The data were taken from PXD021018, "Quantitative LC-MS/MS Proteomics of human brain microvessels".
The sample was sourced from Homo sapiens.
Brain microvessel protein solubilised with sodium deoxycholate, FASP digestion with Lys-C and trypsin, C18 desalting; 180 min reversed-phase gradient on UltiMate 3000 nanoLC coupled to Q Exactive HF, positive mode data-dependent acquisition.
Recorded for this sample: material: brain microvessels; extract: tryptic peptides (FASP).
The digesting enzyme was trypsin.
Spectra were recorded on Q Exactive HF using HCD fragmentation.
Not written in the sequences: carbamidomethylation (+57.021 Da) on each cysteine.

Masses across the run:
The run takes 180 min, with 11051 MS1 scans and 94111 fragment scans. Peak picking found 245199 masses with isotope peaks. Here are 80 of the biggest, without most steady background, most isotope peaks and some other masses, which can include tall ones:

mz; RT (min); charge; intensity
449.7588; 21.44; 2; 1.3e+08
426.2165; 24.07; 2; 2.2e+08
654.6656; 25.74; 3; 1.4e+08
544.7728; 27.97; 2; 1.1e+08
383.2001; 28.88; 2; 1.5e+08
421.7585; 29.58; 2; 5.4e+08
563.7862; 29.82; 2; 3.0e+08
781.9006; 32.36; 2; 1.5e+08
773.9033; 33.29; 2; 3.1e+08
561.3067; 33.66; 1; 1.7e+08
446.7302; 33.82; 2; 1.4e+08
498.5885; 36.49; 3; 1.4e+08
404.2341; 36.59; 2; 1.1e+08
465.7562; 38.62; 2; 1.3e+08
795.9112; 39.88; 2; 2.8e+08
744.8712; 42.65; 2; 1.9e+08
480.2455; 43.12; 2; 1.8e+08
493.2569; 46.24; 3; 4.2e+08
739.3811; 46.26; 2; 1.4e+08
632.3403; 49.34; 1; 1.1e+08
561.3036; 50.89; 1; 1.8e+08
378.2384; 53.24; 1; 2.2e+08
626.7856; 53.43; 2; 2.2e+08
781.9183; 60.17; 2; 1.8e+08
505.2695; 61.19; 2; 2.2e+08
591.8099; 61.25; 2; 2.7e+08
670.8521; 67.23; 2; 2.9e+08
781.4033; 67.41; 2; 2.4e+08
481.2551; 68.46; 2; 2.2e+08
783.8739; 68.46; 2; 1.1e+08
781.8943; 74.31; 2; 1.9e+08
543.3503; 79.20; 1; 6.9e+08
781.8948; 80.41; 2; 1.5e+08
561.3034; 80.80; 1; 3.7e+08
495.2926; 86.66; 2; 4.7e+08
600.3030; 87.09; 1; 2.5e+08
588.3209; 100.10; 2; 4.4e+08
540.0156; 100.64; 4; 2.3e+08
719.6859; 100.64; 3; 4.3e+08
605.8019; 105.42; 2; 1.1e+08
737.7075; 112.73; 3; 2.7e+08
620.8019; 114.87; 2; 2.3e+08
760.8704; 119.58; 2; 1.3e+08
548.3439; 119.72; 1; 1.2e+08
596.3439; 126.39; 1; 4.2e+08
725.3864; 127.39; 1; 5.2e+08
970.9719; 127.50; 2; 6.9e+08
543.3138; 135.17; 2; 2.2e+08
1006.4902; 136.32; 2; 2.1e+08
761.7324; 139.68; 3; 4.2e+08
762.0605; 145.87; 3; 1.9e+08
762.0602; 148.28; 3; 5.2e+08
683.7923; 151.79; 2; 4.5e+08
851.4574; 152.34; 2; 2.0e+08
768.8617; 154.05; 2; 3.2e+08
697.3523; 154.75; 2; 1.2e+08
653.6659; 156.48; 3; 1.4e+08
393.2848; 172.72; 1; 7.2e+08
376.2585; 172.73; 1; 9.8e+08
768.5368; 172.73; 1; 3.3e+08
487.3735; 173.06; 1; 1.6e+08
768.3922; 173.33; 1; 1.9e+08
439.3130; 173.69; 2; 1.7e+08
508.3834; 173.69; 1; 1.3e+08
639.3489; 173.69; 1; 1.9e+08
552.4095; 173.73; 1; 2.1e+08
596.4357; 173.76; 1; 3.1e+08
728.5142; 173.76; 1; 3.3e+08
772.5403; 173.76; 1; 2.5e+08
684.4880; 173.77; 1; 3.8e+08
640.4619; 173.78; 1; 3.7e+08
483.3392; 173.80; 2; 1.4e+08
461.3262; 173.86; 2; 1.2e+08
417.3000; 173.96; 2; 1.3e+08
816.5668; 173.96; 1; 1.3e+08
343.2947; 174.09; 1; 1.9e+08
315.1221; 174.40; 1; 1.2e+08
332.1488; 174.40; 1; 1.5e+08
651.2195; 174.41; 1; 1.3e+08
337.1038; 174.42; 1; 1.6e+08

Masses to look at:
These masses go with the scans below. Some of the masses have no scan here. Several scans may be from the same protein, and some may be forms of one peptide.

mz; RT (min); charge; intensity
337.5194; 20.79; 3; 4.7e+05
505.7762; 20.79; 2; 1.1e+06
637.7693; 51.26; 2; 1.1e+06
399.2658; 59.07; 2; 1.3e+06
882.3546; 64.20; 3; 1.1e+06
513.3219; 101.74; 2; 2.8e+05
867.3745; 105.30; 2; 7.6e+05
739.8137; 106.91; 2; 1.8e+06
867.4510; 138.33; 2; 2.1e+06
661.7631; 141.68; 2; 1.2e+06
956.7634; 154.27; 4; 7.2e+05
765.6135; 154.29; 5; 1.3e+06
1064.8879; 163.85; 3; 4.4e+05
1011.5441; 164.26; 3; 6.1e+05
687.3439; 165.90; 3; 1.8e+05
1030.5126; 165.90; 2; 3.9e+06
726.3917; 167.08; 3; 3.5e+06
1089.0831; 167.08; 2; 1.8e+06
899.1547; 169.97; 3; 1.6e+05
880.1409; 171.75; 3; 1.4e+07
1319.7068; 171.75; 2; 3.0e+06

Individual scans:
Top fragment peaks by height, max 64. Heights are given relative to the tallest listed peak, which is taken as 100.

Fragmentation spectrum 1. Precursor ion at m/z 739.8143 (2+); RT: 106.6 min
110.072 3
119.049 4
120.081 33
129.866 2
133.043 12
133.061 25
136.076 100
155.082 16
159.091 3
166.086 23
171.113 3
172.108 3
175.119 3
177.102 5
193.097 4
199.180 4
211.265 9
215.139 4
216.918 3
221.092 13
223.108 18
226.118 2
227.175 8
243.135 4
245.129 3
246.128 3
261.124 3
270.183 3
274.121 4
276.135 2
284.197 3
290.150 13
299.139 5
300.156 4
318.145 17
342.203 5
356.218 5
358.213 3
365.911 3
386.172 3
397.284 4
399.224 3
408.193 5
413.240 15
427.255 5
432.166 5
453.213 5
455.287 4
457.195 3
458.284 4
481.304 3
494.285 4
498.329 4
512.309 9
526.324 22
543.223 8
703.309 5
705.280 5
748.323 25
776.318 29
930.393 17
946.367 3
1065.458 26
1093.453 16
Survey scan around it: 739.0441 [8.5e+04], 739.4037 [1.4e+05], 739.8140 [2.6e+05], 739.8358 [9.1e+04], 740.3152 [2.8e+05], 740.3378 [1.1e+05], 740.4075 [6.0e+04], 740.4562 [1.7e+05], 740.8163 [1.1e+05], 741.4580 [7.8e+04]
ID: RCDLCAPGYYGF (confident, 99%)
Source protein: Laminin subunit beta-2 (LAMB2, P55268)
Matched peaks:
  120.081 imm F
  133.043 imm C(cam)
  136.076 imm Y
  155.082 internal PG
  166.086 y1
  193.097 internal GY-28
  221.092 internal GY
  223.108 y2
  226.118 internal APG
  246.128 internal LC-28
  274.121 internal LC
  318.145 internal PGY
  386.172 y3
  432.166 b3
  703.309 y6
  705.280 b5
  748.323 a6
  776.318 b6
  930.393 b8
  1065.458 a9
  1093.453 b9

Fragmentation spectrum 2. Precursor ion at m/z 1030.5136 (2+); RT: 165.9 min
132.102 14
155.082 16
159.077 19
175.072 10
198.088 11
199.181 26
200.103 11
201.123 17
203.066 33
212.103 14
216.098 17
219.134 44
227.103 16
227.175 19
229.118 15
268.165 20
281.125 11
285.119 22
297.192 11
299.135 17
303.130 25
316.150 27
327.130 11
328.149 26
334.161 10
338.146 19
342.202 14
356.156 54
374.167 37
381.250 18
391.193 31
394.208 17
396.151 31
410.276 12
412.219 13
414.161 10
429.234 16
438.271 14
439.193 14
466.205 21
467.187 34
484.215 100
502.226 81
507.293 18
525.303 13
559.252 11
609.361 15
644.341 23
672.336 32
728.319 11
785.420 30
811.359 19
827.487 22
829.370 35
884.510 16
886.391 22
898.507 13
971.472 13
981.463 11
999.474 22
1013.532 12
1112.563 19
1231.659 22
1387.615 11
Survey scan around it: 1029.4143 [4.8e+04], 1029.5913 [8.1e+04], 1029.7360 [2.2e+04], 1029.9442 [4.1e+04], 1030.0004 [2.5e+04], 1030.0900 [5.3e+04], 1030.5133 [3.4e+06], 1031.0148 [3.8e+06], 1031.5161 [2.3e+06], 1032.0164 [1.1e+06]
ID: TGGSAQPETPYSGPGLLIDSL (confident, 99%)
Source protein: Laminin subunit beta-2 (LAMB2, P55268)
Matched peaks:
  132.102 y1
  155.082 internal GP
  159.077 b2
  175.072 internal DS-28
  198.088 b3-18
  199.181 internal LL-28
  200.103 internal AQ
  201.123 y2-18
  203.066 internal DS
  212.103 internal GPG
  216.098 b3
  219.134 y2
  227.103 internal PE
  227.175 internal LL
  229.118 internal ID
  268.165 internal PGL
  285.119 b4-18
  299.135 internal SGPG
  303.130 b4
  316.150 y3-18
  328.149 internal PET
  334.161 y3
  342.202 internal LID
  356.156 b5-18
  374.167 b5
  381.250 internal PGLL
  429.234 y4-18
  484.215 b6-18
  502.226 b6
  559.252 internal PYSGPG
  609.361 internal PGLLID
  728.319 b8
  811.359 b9-18
  827.487 y8
  829.370 b9
  884.510 y9
  1231.659 y12
  1387.615 b15

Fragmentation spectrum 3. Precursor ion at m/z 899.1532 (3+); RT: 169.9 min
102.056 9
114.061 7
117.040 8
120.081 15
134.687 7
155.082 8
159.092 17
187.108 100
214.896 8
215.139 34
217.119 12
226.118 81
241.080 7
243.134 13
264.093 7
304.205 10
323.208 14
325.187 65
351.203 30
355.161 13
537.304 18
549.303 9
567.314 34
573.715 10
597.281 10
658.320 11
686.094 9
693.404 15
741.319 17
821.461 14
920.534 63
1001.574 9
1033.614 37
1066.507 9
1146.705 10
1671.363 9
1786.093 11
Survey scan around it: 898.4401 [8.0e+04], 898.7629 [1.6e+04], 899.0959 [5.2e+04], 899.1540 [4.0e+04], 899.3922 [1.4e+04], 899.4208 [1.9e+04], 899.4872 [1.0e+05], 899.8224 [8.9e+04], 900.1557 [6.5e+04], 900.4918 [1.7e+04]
ID: LEPQVPEQWAELELIVQRPGPVPA (probable, 90%)
Source protein: Laminin subunit beta-2 (LAMB2, P55268)
Matched peaks:
  102.056 imm E
  155.082 internal PG
  159.092 imm W
  187.108 y2
  215.139 a2
  226.118 internal PQ
  243.134 b2
  325.187 internal PQV
  351.203 internal PGPV
  355.161 internal EPQ
  537.304 y6
  549.303 b5-18
  567.314 b5
  693.404 y7
  741.319 internal PEQWAE
  821.461 y8
  920.534 y9
  1033.614 y10
  1146.705 y11

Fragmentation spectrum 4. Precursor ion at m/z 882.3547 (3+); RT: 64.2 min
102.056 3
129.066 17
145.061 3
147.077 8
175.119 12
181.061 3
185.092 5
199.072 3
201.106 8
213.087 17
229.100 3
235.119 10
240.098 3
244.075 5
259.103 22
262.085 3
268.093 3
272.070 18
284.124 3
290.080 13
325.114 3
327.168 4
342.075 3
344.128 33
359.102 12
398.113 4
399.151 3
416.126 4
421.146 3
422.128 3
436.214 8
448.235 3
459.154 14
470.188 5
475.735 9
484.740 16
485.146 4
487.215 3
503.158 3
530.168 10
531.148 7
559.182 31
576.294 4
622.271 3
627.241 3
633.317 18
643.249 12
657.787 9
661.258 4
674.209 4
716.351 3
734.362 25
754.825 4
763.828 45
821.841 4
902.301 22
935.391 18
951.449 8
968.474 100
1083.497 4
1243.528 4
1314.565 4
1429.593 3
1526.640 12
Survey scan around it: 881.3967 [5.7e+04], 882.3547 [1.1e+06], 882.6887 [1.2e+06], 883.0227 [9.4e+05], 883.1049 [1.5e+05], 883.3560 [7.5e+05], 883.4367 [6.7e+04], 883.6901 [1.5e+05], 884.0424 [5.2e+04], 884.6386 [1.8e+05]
ID: ECSGNIDPMDPDACDPHTGQCLR (confident, 99%)
Source protein: Laminin subunit beta-2 (LAMB2, P55268)
Matched peaks:
  102.056 a1
  145.061 internal SG
  175.119 y1
  185.092 internal DP-28
  201.106 internal PM-28
  213.087 internal DP
  229.100 internal PM
  235.119 internal PH
  259.103 internal SGN
  262.085 a2
  272.070 b2-18
  284.124 internal PDA
  290.080 b2
  344.128 internal DPM
  359.102 b3-18
  399.151 internal DPDA
  416.126 b4-18
  436.214 y7^2+
  448.235 y3
  459.154 internal DPMD
  475.735 y8-18^2+
  484.740 y8^2+
  530.168 b5-18
  531.148 b5-17
  559.182 internal PDACD
  576.294 y4
  622.271 y10^2+
  627.241 internal PMDPDA
  633.317 y5
  643.249 b6-18
  657.787 y11^2+
  661.258 b6
  716.351 y6-18
  734.362 y6
  754.825 y13-18^2+
  763.828 y13^2+
  935.391 y16^2+
  951.449 y8-17
  968.474 y8
  1083.497 y9
  1243.528 y10
  1314.565 y11
  1429.593 y12
  1526.640 y13

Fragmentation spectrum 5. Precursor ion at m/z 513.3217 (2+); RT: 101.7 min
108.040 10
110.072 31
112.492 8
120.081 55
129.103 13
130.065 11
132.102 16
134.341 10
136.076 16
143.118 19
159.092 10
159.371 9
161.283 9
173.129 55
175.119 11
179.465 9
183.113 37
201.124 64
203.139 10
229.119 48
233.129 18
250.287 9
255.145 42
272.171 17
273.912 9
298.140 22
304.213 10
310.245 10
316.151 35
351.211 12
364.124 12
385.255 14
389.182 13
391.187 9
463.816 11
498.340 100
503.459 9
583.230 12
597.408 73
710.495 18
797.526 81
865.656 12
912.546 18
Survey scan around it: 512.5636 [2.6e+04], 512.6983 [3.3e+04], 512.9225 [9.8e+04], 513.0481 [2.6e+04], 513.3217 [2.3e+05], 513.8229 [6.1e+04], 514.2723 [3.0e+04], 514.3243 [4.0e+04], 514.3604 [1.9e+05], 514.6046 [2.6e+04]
ID: IDSLVLLPR (confident, 99%)
Source protein: Laminin subunit beta-2 (LAMB2, P55268)
Matched peaks:
  175.119 y1
  201.124 a2
  229.119 b2
  255.145 y2-17
  272.171 y2
  298.140 b3-18
  316.151 b3
  385.255 y3
  498.340 y4
  597.408 y5
  710.495 y6
  797.526 y7
  912.546 y8

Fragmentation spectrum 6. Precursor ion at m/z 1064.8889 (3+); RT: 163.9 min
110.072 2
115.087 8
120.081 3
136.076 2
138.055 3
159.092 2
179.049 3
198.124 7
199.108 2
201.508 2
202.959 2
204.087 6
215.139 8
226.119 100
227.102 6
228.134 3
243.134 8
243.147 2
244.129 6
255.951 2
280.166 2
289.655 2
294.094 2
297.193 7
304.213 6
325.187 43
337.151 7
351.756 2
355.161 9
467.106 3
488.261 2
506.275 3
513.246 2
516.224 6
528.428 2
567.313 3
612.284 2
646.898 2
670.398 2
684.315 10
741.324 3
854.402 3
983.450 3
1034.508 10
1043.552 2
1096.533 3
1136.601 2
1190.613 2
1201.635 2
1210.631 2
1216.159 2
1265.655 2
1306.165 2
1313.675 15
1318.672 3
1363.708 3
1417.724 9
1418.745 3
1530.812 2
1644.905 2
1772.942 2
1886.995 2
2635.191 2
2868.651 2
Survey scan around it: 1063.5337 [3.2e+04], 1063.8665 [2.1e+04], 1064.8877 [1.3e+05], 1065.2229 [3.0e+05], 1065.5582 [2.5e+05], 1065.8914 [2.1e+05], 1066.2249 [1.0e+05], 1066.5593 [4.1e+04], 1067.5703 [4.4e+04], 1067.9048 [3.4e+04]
Against scan 3, this peptide measures about 497.21 Da heavier. Shared peaks include scan 3's b2 and b5. Moved by the same mass: scan 3's y2 to 684.315 (y6 here), y6 to 1034.508 (y10 here), y7 to 1190.613 (y11 here), y8 to 1318.672 (y12 here), y9 to 1417.724 (y13 here).
ID: LEPQVPEQWAELELIVQRPGPVPAHSLC (probable, 90%)
Source protein: Laminin subunit beta-2 (LAMB2, P55268)
Matched peaks:
  110.072 imm H
  159.092 imm W
  179.049 y1
  215.139 a2
  243.134 b2
  325.187 internal PQV
  337.151 internal EPQ-18
  355.161 internal EPQ
  506.275 internal PAHSL
  516.224 y4
  567.313 b5
  684.315 y6
  741.324 internal PEQWAE
  1034.508 y10
  1043.552 y19^2+
  1136.601 y20^2+
  1190.613 y11
  1313.675 y23^2+
  1318.672 y12
  1417.724 y13
  1418.745 y25-17^2+
  1530.812 y14
  1772.942 y16

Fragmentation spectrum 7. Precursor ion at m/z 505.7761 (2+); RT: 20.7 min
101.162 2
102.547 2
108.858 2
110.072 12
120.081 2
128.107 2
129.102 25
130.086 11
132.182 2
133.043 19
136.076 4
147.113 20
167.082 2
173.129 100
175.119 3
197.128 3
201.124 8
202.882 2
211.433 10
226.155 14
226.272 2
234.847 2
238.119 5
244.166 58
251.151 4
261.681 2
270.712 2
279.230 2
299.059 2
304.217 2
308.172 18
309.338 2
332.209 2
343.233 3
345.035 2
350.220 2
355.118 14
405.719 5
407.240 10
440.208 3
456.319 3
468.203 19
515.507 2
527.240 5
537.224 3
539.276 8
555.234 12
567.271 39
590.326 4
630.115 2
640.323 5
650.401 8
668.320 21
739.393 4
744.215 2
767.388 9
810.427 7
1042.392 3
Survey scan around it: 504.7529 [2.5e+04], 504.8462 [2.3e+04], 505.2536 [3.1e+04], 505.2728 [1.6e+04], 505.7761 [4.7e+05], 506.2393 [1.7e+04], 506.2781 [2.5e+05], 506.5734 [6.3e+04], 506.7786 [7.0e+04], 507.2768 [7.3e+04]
ID: SLCGHLVPK (confident, 99%)
Source protein: Laminin subunit beta-2 (LAMB2, P55268)
Matched peaks:
  110.072 imm H
  129.102 y1-18
  130.086 y1-17
  133.043 imm C(cam)
  147.113 y1
  173.129 a2
  197.128 internal VP
  201.124 b2
  226.155 y2-18
  244.166 y2
  251.151 internal HL
  308.172 internal GHL
  343.233 y3
  350.220 internal HLV
  355.118 internal CGH
  405.719 y7^2+
  407.240 internal GHLV
  456.319 y4
  468.203 internal LCGH
  527.240 a5
  537.224 b5-18
  555.234 b5
  640.323 a6
  650.401 y6
  668.320 b6
  739.393 a7
  767.388 b7
  810.427 y7

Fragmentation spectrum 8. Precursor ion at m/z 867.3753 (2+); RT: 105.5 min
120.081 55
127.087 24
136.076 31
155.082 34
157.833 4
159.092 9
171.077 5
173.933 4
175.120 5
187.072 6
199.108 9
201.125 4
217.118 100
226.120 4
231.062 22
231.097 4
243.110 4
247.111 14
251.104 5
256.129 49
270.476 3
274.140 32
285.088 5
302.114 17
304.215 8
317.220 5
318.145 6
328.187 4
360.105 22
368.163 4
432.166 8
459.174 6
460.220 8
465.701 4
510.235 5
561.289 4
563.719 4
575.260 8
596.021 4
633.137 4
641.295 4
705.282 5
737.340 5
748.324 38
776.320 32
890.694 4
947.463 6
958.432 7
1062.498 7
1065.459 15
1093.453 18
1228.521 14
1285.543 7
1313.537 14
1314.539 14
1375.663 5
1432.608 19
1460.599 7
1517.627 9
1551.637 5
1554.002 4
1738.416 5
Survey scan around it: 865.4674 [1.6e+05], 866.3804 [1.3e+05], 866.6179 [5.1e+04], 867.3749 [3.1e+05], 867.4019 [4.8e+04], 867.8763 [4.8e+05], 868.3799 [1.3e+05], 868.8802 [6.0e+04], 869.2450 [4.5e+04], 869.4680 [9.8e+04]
Relative to scan 1, this peptide measures about 255.12 Da heavier. The peaks in common include scan 1's b3, b5, b6 and b9. Moved by the same mass: that scan's y3 to 641.295 (y6 here), y6 to 958.432 (y9 here).
ID: RCDLCAPGYYGFGPT (confident, 99%)
Source protein: Laminin subunit beta-2 (LAMB2, P55268)
Matched peaks:
  120.081 imm F
  127.087 internal PG-28
  136.076 imm Y
  155.082 internal PG
  199.108 y2-18
  217.118 y2
  226.120 internal APG
  256.129 y3-18
  274.140 y3
  318.145 internal PGY
  368.163 internal YGF
  432.166 b3
  460.220 y5-18
  465.701 b8^2+
  641.295 y6
  705.282 b5
  748.324 a6
  776.320 b6
  958.432 y9
  1065.459 a9
  1093.453 b9
  1285.543 a11
  1313.537 b11
  1314.539 b11 M+1
  1432.608 a12
  1460.599 b12
  1517.627 b13

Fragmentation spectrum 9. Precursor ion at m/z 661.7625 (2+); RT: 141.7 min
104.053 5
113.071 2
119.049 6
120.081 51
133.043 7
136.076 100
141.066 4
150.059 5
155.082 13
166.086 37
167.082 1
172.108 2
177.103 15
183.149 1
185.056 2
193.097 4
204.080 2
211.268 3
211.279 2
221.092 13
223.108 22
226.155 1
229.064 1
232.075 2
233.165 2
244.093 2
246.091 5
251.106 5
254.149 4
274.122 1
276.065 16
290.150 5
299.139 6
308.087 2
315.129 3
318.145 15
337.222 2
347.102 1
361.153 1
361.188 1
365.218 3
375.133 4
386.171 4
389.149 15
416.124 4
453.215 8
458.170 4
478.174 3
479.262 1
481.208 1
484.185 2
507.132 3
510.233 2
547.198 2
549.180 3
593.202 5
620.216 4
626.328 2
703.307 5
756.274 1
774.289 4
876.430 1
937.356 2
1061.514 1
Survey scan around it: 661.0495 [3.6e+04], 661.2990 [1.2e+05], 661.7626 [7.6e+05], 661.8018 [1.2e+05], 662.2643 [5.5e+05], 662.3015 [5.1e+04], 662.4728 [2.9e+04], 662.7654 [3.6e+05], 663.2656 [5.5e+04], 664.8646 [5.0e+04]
Against scan 1, the neutral mass is about 156.10 Da lighter. Shared peaks include that scan's y1, y2, y3 and y6. Moved by the same mass: that scan's b3 to 276.065 (b2 here), b5 to 549.180 (b4 here), b6 to 620.216 (b5 here), b8 to 774.289 (b7 here), b9 to 937.356 (b8 here).
ID: CDLCAPGYYGF (confident, 99%)
Source protein: Laminin subunit beta-2 (LAMB2, P55268)
Matched peaks:
  120.081 imm F
  133.043 a1
  136.076 imm Y
  155.082 internal PG
  166.086 y1
  193.097 internal GY-28
  204.080 internal CA-28
  221.092 internal GY
  223.108 y2
  232.075 internal CA
  274.122 internal LC
  276.065 b2
  318.145 internal PGY
  361.153 a3
  386.171 y3
  389.149 b3
  481.208 internal PGYY
  549.180 b4
  620.216 b5
  703.307 y6
  756.274 b7-18
  774.289 b7
  937.356 b8

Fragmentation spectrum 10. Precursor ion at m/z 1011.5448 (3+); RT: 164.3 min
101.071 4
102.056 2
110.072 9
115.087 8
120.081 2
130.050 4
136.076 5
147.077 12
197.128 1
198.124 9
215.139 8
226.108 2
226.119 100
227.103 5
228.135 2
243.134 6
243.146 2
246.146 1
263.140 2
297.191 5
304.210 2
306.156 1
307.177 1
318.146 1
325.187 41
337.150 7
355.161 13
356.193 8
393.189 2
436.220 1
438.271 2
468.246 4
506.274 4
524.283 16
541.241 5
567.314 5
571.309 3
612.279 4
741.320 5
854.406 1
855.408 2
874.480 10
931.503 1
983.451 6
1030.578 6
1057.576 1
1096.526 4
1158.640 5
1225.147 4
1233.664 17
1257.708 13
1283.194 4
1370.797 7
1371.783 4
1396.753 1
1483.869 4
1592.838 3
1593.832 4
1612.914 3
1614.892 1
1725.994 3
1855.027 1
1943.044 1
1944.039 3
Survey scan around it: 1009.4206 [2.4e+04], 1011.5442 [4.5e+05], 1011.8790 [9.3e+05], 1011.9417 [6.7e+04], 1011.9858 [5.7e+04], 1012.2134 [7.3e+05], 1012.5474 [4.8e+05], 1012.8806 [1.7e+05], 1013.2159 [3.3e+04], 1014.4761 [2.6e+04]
Against scan 6, this peptide measures about 160.03 Da lighter. Recurring here: scan 6's b2 and b5. Shifted by that mass: scan 6's y4 to 356.193 (y3 here), y6 to 524.283 (y5 here), y10 to 874.480 (y9 here), y11 to 1030.578 (y10 here), y12 to 1158.640 (y11 here).
ID: LEPQVPEQWAELELIVQRPGPVPAHSL (confident, 99%)
Source protein: Laminin subunit beta-2 (LAMB2, P55268)
Matched peaks:
  101.071 imm Q
  102.056 imm E
  110.072 imm H
  215.139 a2
  243.134 b2
  306.156 internal PAH
  325.187 internal PQV
  337.150 internal EPQ-18
  355.161 internal EPQ
  356.193 y3
  393.189 internal PAHS
  468.246 b4
  506.274 y5-18
  524.283 y5
  541.241 internal PEQW
  567.314 b5
  571.309 y11-17^2+
  612.279 internal PEQWA
  741.320 internal PEQWAE
  874.480 y9
  1030.578 y10
  1158.640 y11
  1225.147 y22-17^2+
  1233.664 y22^2+
  1257.708 y12
  1283.194 y23^2+
  1370.797 y13
  1483.869 y14
  1612.914 y15
  1725.994 y16
  1855.027 y17

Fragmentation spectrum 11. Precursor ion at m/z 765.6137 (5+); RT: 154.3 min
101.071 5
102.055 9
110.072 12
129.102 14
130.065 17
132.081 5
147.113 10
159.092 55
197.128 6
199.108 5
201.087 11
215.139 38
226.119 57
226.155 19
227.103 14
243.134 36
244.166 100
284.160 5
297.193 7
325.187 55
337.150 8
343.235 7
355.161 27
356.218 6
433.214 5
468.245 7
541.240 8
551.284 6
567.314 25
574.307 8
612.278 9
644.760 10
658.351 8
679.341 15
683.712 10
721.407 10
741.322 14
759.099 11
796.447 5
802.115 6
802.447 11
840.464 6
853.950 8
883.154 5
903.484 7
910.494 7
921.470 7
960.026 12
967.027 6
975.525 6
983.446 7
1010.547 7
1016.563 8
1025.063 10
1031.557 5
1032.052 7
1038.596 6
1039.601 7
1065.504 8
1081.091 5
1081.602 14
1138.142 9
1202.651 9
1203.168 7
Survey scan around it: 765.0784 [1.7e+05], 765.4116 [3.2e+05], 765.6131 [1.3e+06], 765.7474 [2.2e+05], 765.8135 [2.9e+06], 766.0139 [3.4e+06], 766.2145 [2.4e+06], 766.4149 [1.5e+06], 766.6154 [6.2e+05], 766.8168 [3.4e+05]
Compared with scan 10, this peptide measures about 791.42 Da heavier. The peaks in common include scan 10's b2, b4 and b5.
ID: LEPQVPEQWAELELIVQRPGPVPAHSLCGHLVPK (probable, 90%)
Source protein: Laminin subunit beta-2 (LAMB2, P55268)
Matched peaks:
  101.071 imm Q
  102.055 imm E
  110.072 imm H
  129.102 y1-18
  147.113 y1
  159.092 imm W
  197.128 internal VP
  199.108 internal EP-28
  201.087 internal AE
  215.139 a2
  226.119 internal PQ
  226.155 y2-18
  227.103 internal EP
  243.134 b2
  244.166 y2
  297.193 y5^2+
  325.187 internal PQV
  337.150 internal EPQ-18
  343.235 y3
  355.161 internal EPQ
  356.218 internal LEL
  468.245 b4
  541.240 internal PEQW
  551.284 internal PQVPE
  567.314 b5
  574.307 y10^2+
  612.278 internal PEQWA
  658.351 y12^2+
  679.341 internal PQVPEQ
  683.712 y19^3+
  721.407 y20^3+
  741.322 internal PEQWAE
  759.099 y21^3+
  802.115 y22^3+
  802.447 y22^3+ M+1
  921.470 b8
  975.525 y18^2+
  1010.547 y9
  1025.063 y19^2+
  1081.602 y20^2+
  1138.142 y21^2+

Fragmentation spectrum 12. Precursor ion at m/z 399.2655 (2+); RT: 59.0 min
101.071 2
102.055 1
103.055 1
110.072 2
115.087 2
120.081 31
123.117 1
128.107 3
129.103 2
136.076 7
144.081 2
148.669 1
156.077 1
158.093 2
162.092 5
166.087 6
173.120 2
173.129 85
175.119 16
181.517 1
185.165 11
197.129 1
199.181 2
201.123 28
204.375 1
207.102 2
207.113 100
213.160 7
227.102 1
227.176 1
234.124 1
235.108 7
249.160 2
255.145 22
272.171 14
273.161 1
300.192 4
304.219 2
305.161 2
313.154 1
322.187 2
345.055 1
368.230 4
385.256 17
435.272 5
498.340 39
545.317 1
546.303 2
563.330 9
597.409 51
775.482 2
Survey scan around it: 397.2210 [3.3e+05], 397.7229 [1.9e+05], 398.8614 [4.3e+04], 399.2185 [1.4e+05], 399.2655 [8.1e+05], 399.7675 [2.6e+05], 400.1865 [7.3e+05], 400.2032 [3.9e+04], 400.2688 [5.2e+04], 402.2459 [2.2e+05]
Relative to scan 5, the neutral mass is about 228.11 Da lighter. The peaks in common include scan 5's y1, y2, y3, y4 and y5.
ID: SLVLLPR (confident, 99%)
Source protein: Laminin subunit beta-2 (LAMB2, P55268)
Matched peaks:
  158.093 y1-17
  173.129 a2
  175.119 y1
  185.165 internal LV-28
  199.181 internal LL-28
  201.123 b2
  213.160 internal LV
  227.176 internal LL
  255.145 y2-17
  272.171 y2
  300.192 b3
  368.230 y3-17
  385.256 y3
  498.340 y4
  597.409 y5

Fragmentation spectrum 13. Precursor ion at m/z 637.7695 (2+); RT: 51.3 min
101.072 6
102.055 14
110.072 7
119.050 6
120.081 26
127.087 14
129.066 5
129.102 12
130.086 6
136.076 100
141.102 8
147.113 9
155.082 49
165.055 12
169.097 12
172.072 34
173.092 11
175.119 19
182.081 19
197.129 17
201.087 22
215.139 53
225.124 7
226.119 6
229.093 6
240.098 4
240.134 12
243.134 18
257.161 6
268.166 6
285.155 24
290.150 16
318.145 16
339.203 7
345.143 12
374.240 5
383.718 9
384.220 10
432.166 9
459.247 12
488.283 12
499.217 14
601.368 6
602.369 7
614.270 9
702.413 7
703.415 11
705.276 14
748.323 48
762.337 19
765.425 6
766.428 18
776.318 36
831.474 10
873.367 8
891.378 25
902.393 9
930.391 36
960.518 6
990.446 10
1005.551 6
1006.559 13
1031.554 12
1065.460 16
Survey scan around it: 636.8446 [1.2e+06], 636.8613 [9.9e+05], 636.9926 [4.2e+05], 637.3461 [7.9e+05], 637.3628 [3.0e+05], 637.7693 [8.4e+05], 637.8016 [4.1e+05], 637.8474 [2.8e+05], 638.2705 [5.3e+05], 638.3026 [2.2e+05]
Relative to scan 1, the neutral mass is about 204.09 Da lighter. The peaks in common include that scan's b3, b5, b6 and b8. Shifted by that mass: that scan's y3 to 182.081 (y1 here), y6 to 499.217 (y4 here).
ID: RCDLCAPGYY (confident, 99%)
Source protein: Laminin subunit beta-2 (LAMB2, P55268)
Matched peaks:
  136.076 imm Y
  182.081 y1
  226.119 internal APG
  318.145 internal PGY
  345.143 y2
  432.166 b3
  499.217 y4
  705.276 b5
  748.323 a6
  776.318 b6
  873.367 b7
  902.393 a8
  930.391 b8

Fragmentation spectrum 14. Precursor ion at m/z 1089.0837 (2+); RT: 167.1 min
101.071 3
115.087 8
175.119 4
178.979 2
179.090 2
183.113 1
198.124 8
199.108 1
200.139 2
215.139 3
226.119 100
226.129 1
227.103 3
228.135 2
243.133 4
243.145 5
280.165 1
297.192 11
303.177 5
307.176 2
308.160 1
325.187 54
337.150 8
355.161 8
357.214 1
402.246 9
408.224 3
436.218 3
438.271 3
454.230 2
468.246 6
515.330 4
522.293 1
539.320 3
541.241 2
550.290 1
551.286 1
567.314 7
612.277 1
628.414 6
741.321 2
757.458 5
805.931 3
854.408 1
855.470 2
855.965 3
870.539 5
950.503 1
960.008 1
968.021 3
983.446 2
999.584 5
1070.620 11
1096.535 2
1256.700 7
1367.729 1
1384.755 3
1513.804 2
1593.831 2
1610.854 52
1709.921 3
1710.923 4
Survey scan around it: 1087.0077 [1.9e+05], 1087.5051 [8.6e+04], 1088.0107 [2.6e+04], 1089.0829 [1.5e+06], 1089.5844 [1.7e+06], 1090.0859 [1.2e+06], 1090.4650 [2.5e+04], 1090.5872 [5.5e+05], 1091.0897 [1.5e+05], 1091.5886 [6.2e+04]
Against scan 3, the neutral mass is about 518.28 Da lighter. The peaks in common include that scan's b2 and b5. Moved by the same mass: scan 3's y7 to 175.119 (y1 here), y8 to 303.177 (y2 here), y9 to 402.246 (y3 here), y10 to 515.330 (y4 here), y11 to 628.414 (y5 here).
ID: LEPQVPEQWAELELIVQR (confident, 99%)
Source protein: Laminin subunit beta-2 (LAMB2, P55268)
Matched peaks:
  101.071 imm Q
  175.119 y1
  215.139 a2
  243.133 b2
  303.177 y2
  325.187 internal PQV
  337.150 internal EPQ-18
  355.161 internal EPQ
  402.246 y3
  454.230 internal EPQV
  468.246 b4
  515.330 y4
  539.320 a5
  541.241 internal PEQW
  550.290 b5-17
  551.286 internal PQVPE
  567.314 b5
  612.277 internal PEQWA
  628.414 y5
  741.321 internal PEQWAE
  757.458 y6
  805.931 y13^2+
  855.470 y14^2+
  855.965 y14^2+ M+1
  870.539 y7
  968.021 y16^2+
  999.584 y8
  1070.620 y9
  1256.700 y10
  1367.729 y11-17
  1384.755 y11
  1513.804 y12
  1593.831 y13-17
  1610.854 y13
  1709.921 y14
  1710.923 y14 M+1

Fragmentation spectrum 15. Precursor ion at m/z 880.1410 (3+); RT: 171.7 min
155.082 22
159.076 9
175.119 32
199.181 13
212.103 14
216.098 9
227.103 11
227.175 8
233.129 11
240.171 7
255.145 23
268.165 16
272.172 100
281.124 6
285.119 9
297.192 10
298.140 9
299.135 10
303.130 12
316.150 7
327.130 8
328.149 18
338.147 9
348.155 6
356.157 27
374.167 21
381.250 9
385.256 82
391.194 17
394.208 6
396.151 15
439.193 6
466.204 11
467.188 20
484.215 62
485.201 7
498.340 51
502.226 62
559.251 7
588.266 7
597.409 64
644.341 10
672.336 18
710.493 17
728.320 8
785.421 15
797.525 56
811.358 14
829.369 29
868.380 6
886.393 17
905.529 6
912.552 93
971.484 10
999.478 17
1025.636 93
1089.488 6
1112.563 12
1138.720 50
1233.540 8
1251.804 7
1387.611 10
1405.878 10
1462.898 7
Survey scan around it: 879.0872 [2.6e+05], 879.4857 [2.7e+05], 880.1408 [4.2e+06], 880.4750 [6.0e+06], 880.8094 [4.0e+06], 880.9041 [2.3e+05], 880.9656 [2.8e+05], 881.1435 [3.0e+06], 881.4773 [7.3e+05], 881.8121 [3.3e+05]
Relative to scan 2, this peptide measures about 578.39 Da heavier. Shared peaks include scan 2's b2, b3, b4, b5, b6, b8, b9 and b15. Moved by the same mass: scan 2's y1 to 710.493 (y6 here), y2 to 797.525 (y7 here), y3 to 912.552 (y8 here), y8 to 1405.878 (y13 here), y9 to 1462.898 (y14 here).
ID: TGGSAQPETPYSGPGLLIDSLVLLPR (confident, 99%)
Source protein: Laminin subunit beta-2 (LAMB2, P55268)
Matched peaks:
  155.082 internal GP
  159.076 b2
  175.119 y1
  199.181 internal LL-28
  212.103 internal GPG
  216.098 b3
  227.103 internal PE
  227.175 internal LL
  255.145 y2-17
  268.165 internal PGL
  272.172 y2
  285.119 b4-18
  298.140 internal IDS-18
  299.135 internal SGPG
  303.130 b4
  316.150 internal IDS
  328.149 internal PET
  348.155 internal PYS
  356.157 b5-18
  374.167 b5
  381.250 internal PGLL
  385.256 y3
  484.215 b6-18
  485.201 b6-17
  498.340 y4
  502.226 b6
  559.251 internal PYSGPG
  588.266 internal PETPY
  597.409 y5
  710.493 y6
  728.320 b8
  797.525 y7
  811.358 b9-18
  829.369 b9
  905.529 y17^2+
  912.552 y8
  1025.636 y9
  1089.488 b11
  1138.720 y10
  1233.540 b13
  1251.804 y11
  1387.611 b15
  1405.878 y13
  1462.898 y14

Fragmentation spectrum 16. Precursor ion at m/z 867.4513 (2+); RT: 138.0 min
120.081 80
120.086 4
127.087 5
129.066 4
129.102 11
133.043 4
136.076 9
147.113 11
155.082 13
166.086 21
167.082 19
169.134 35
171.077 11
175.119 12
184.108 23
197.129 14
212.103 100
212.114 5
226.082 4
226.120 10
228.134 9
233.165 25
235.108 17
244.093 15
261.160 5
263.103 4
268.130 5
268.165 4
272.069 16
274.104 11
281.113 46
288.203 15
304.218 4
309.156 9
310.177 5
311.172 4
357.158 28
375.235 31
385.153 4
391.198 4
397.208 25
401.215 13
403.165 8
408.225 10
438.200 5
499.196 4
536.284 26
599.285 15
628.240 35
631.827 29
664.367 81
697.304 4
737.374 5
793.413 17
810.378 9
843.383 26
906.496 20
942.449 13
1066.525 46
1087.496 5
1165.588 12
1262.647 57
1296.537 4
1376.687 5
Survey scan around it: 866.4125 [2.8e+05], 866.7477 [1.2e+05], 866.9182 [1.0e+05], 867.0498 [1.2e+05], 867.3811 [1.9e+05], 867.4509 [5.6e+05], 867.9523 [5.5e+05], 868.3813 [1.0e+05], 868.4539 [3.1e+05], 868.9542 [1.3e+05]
ID: IFPNPVCLEPGISYK (confident, 99%)
Source protein: Laminin subunit beta-2 (LAMB2, P55268)
Matched peaks:
  120.081 imm F
  129.102 y1-18
  133.043 imm C(cam)
  136.076 imm Y
  147.113 y1
  233.165 a2
  261.160 b2
  268.165 internal PGI
  309.156 internal PNP
  310.177 y2
  311.172 internal NPV
  357.158 internal PVC
  385.153 internal CLE-18
  397.208 y3
  403.165 internal CLE
  408.225 internal PNPV
  599.285 internal PVCLE
  631.827 y11^2+
  664.367 y6
  737.374 y13^2+
  793.413 y7
  906.496 y8
  1066.525 y9
  1165.588 y10
  1262.647 y11
  1376.687 y12

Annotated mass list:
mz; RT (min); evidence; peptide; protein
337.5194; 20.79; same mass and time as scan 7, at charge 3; SLCGHLVPK; LAMB2
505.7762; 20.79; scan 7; SLCGHLVPK; LAMB2
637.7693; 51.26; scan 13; RCDLCAPGYY; LAMB2
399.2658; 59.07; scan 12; SLVLLPR; LAMB2
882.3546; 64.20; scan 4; ECSGNIDPMDPDACDPHTGQCLR; LAMB2
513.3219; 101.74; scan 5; IDSLVLLPR; LAMB2
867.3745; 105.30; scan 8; RCDLCAPGYYGFGPT; LAMB2
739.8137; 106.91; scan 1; RCDLCAPGYYGF; LAMB2
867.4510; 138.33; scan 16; IFPNPVCLEPGISYK; LAMB2
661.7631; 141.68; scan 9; CDLCAPGYYGF; LAMB2
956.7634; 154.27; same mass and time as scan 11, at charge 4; LEPQVPEQWAELELIVQRPGPVPAHSLCGHLVPK; LAMB2
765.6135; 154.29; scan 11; LEPQVPEQWAELELIVQRPGPVPAHSLCGHLVPK; LAMB2
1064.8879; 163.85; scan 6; LEPQVPEQWAELELIVQRPGPVPAHSLC; LAMB2
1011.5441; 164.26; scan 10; LEPQVPEQWAELELIVQRPGPVPAHSL; LAMB2
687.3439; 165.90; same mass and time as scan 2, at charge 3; TGGSAQPETPYSGPGLLIDSL; LAMB2
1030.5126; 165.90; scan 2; TGGSAQPETPYSGPGLLIDSL; LAMB2
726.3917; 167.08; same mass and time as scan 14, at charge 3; LEPQVPEQWAELELIVQR; LAMB2
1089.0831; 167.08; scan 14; LEPQVPEQWAELELIVQR; LAMB2
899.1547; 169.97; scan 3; LEPQVPEQWAELELIVQRPGPVPA; LAMB2
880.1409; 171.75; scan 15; TGGSAQPETPYSGPGLLIDSLVLLPR; LAMB2
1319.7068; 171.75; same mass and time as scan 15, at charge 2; TGGSAQPETPYSGPGLLIDSLVLLPR; LAMB2

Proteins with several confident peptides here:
- Scans 1, 2, 3, 4, 5, 6, 7, 8, 9, 10, 11, 12, 13, 14, 15 and 16: 16 peptides of Laminin subunit beta-2 (LAMB2, P55268). These scans cover residues 627-660, 676-690, 698-723, 812-826 and 987-1009 of its 1798 residues.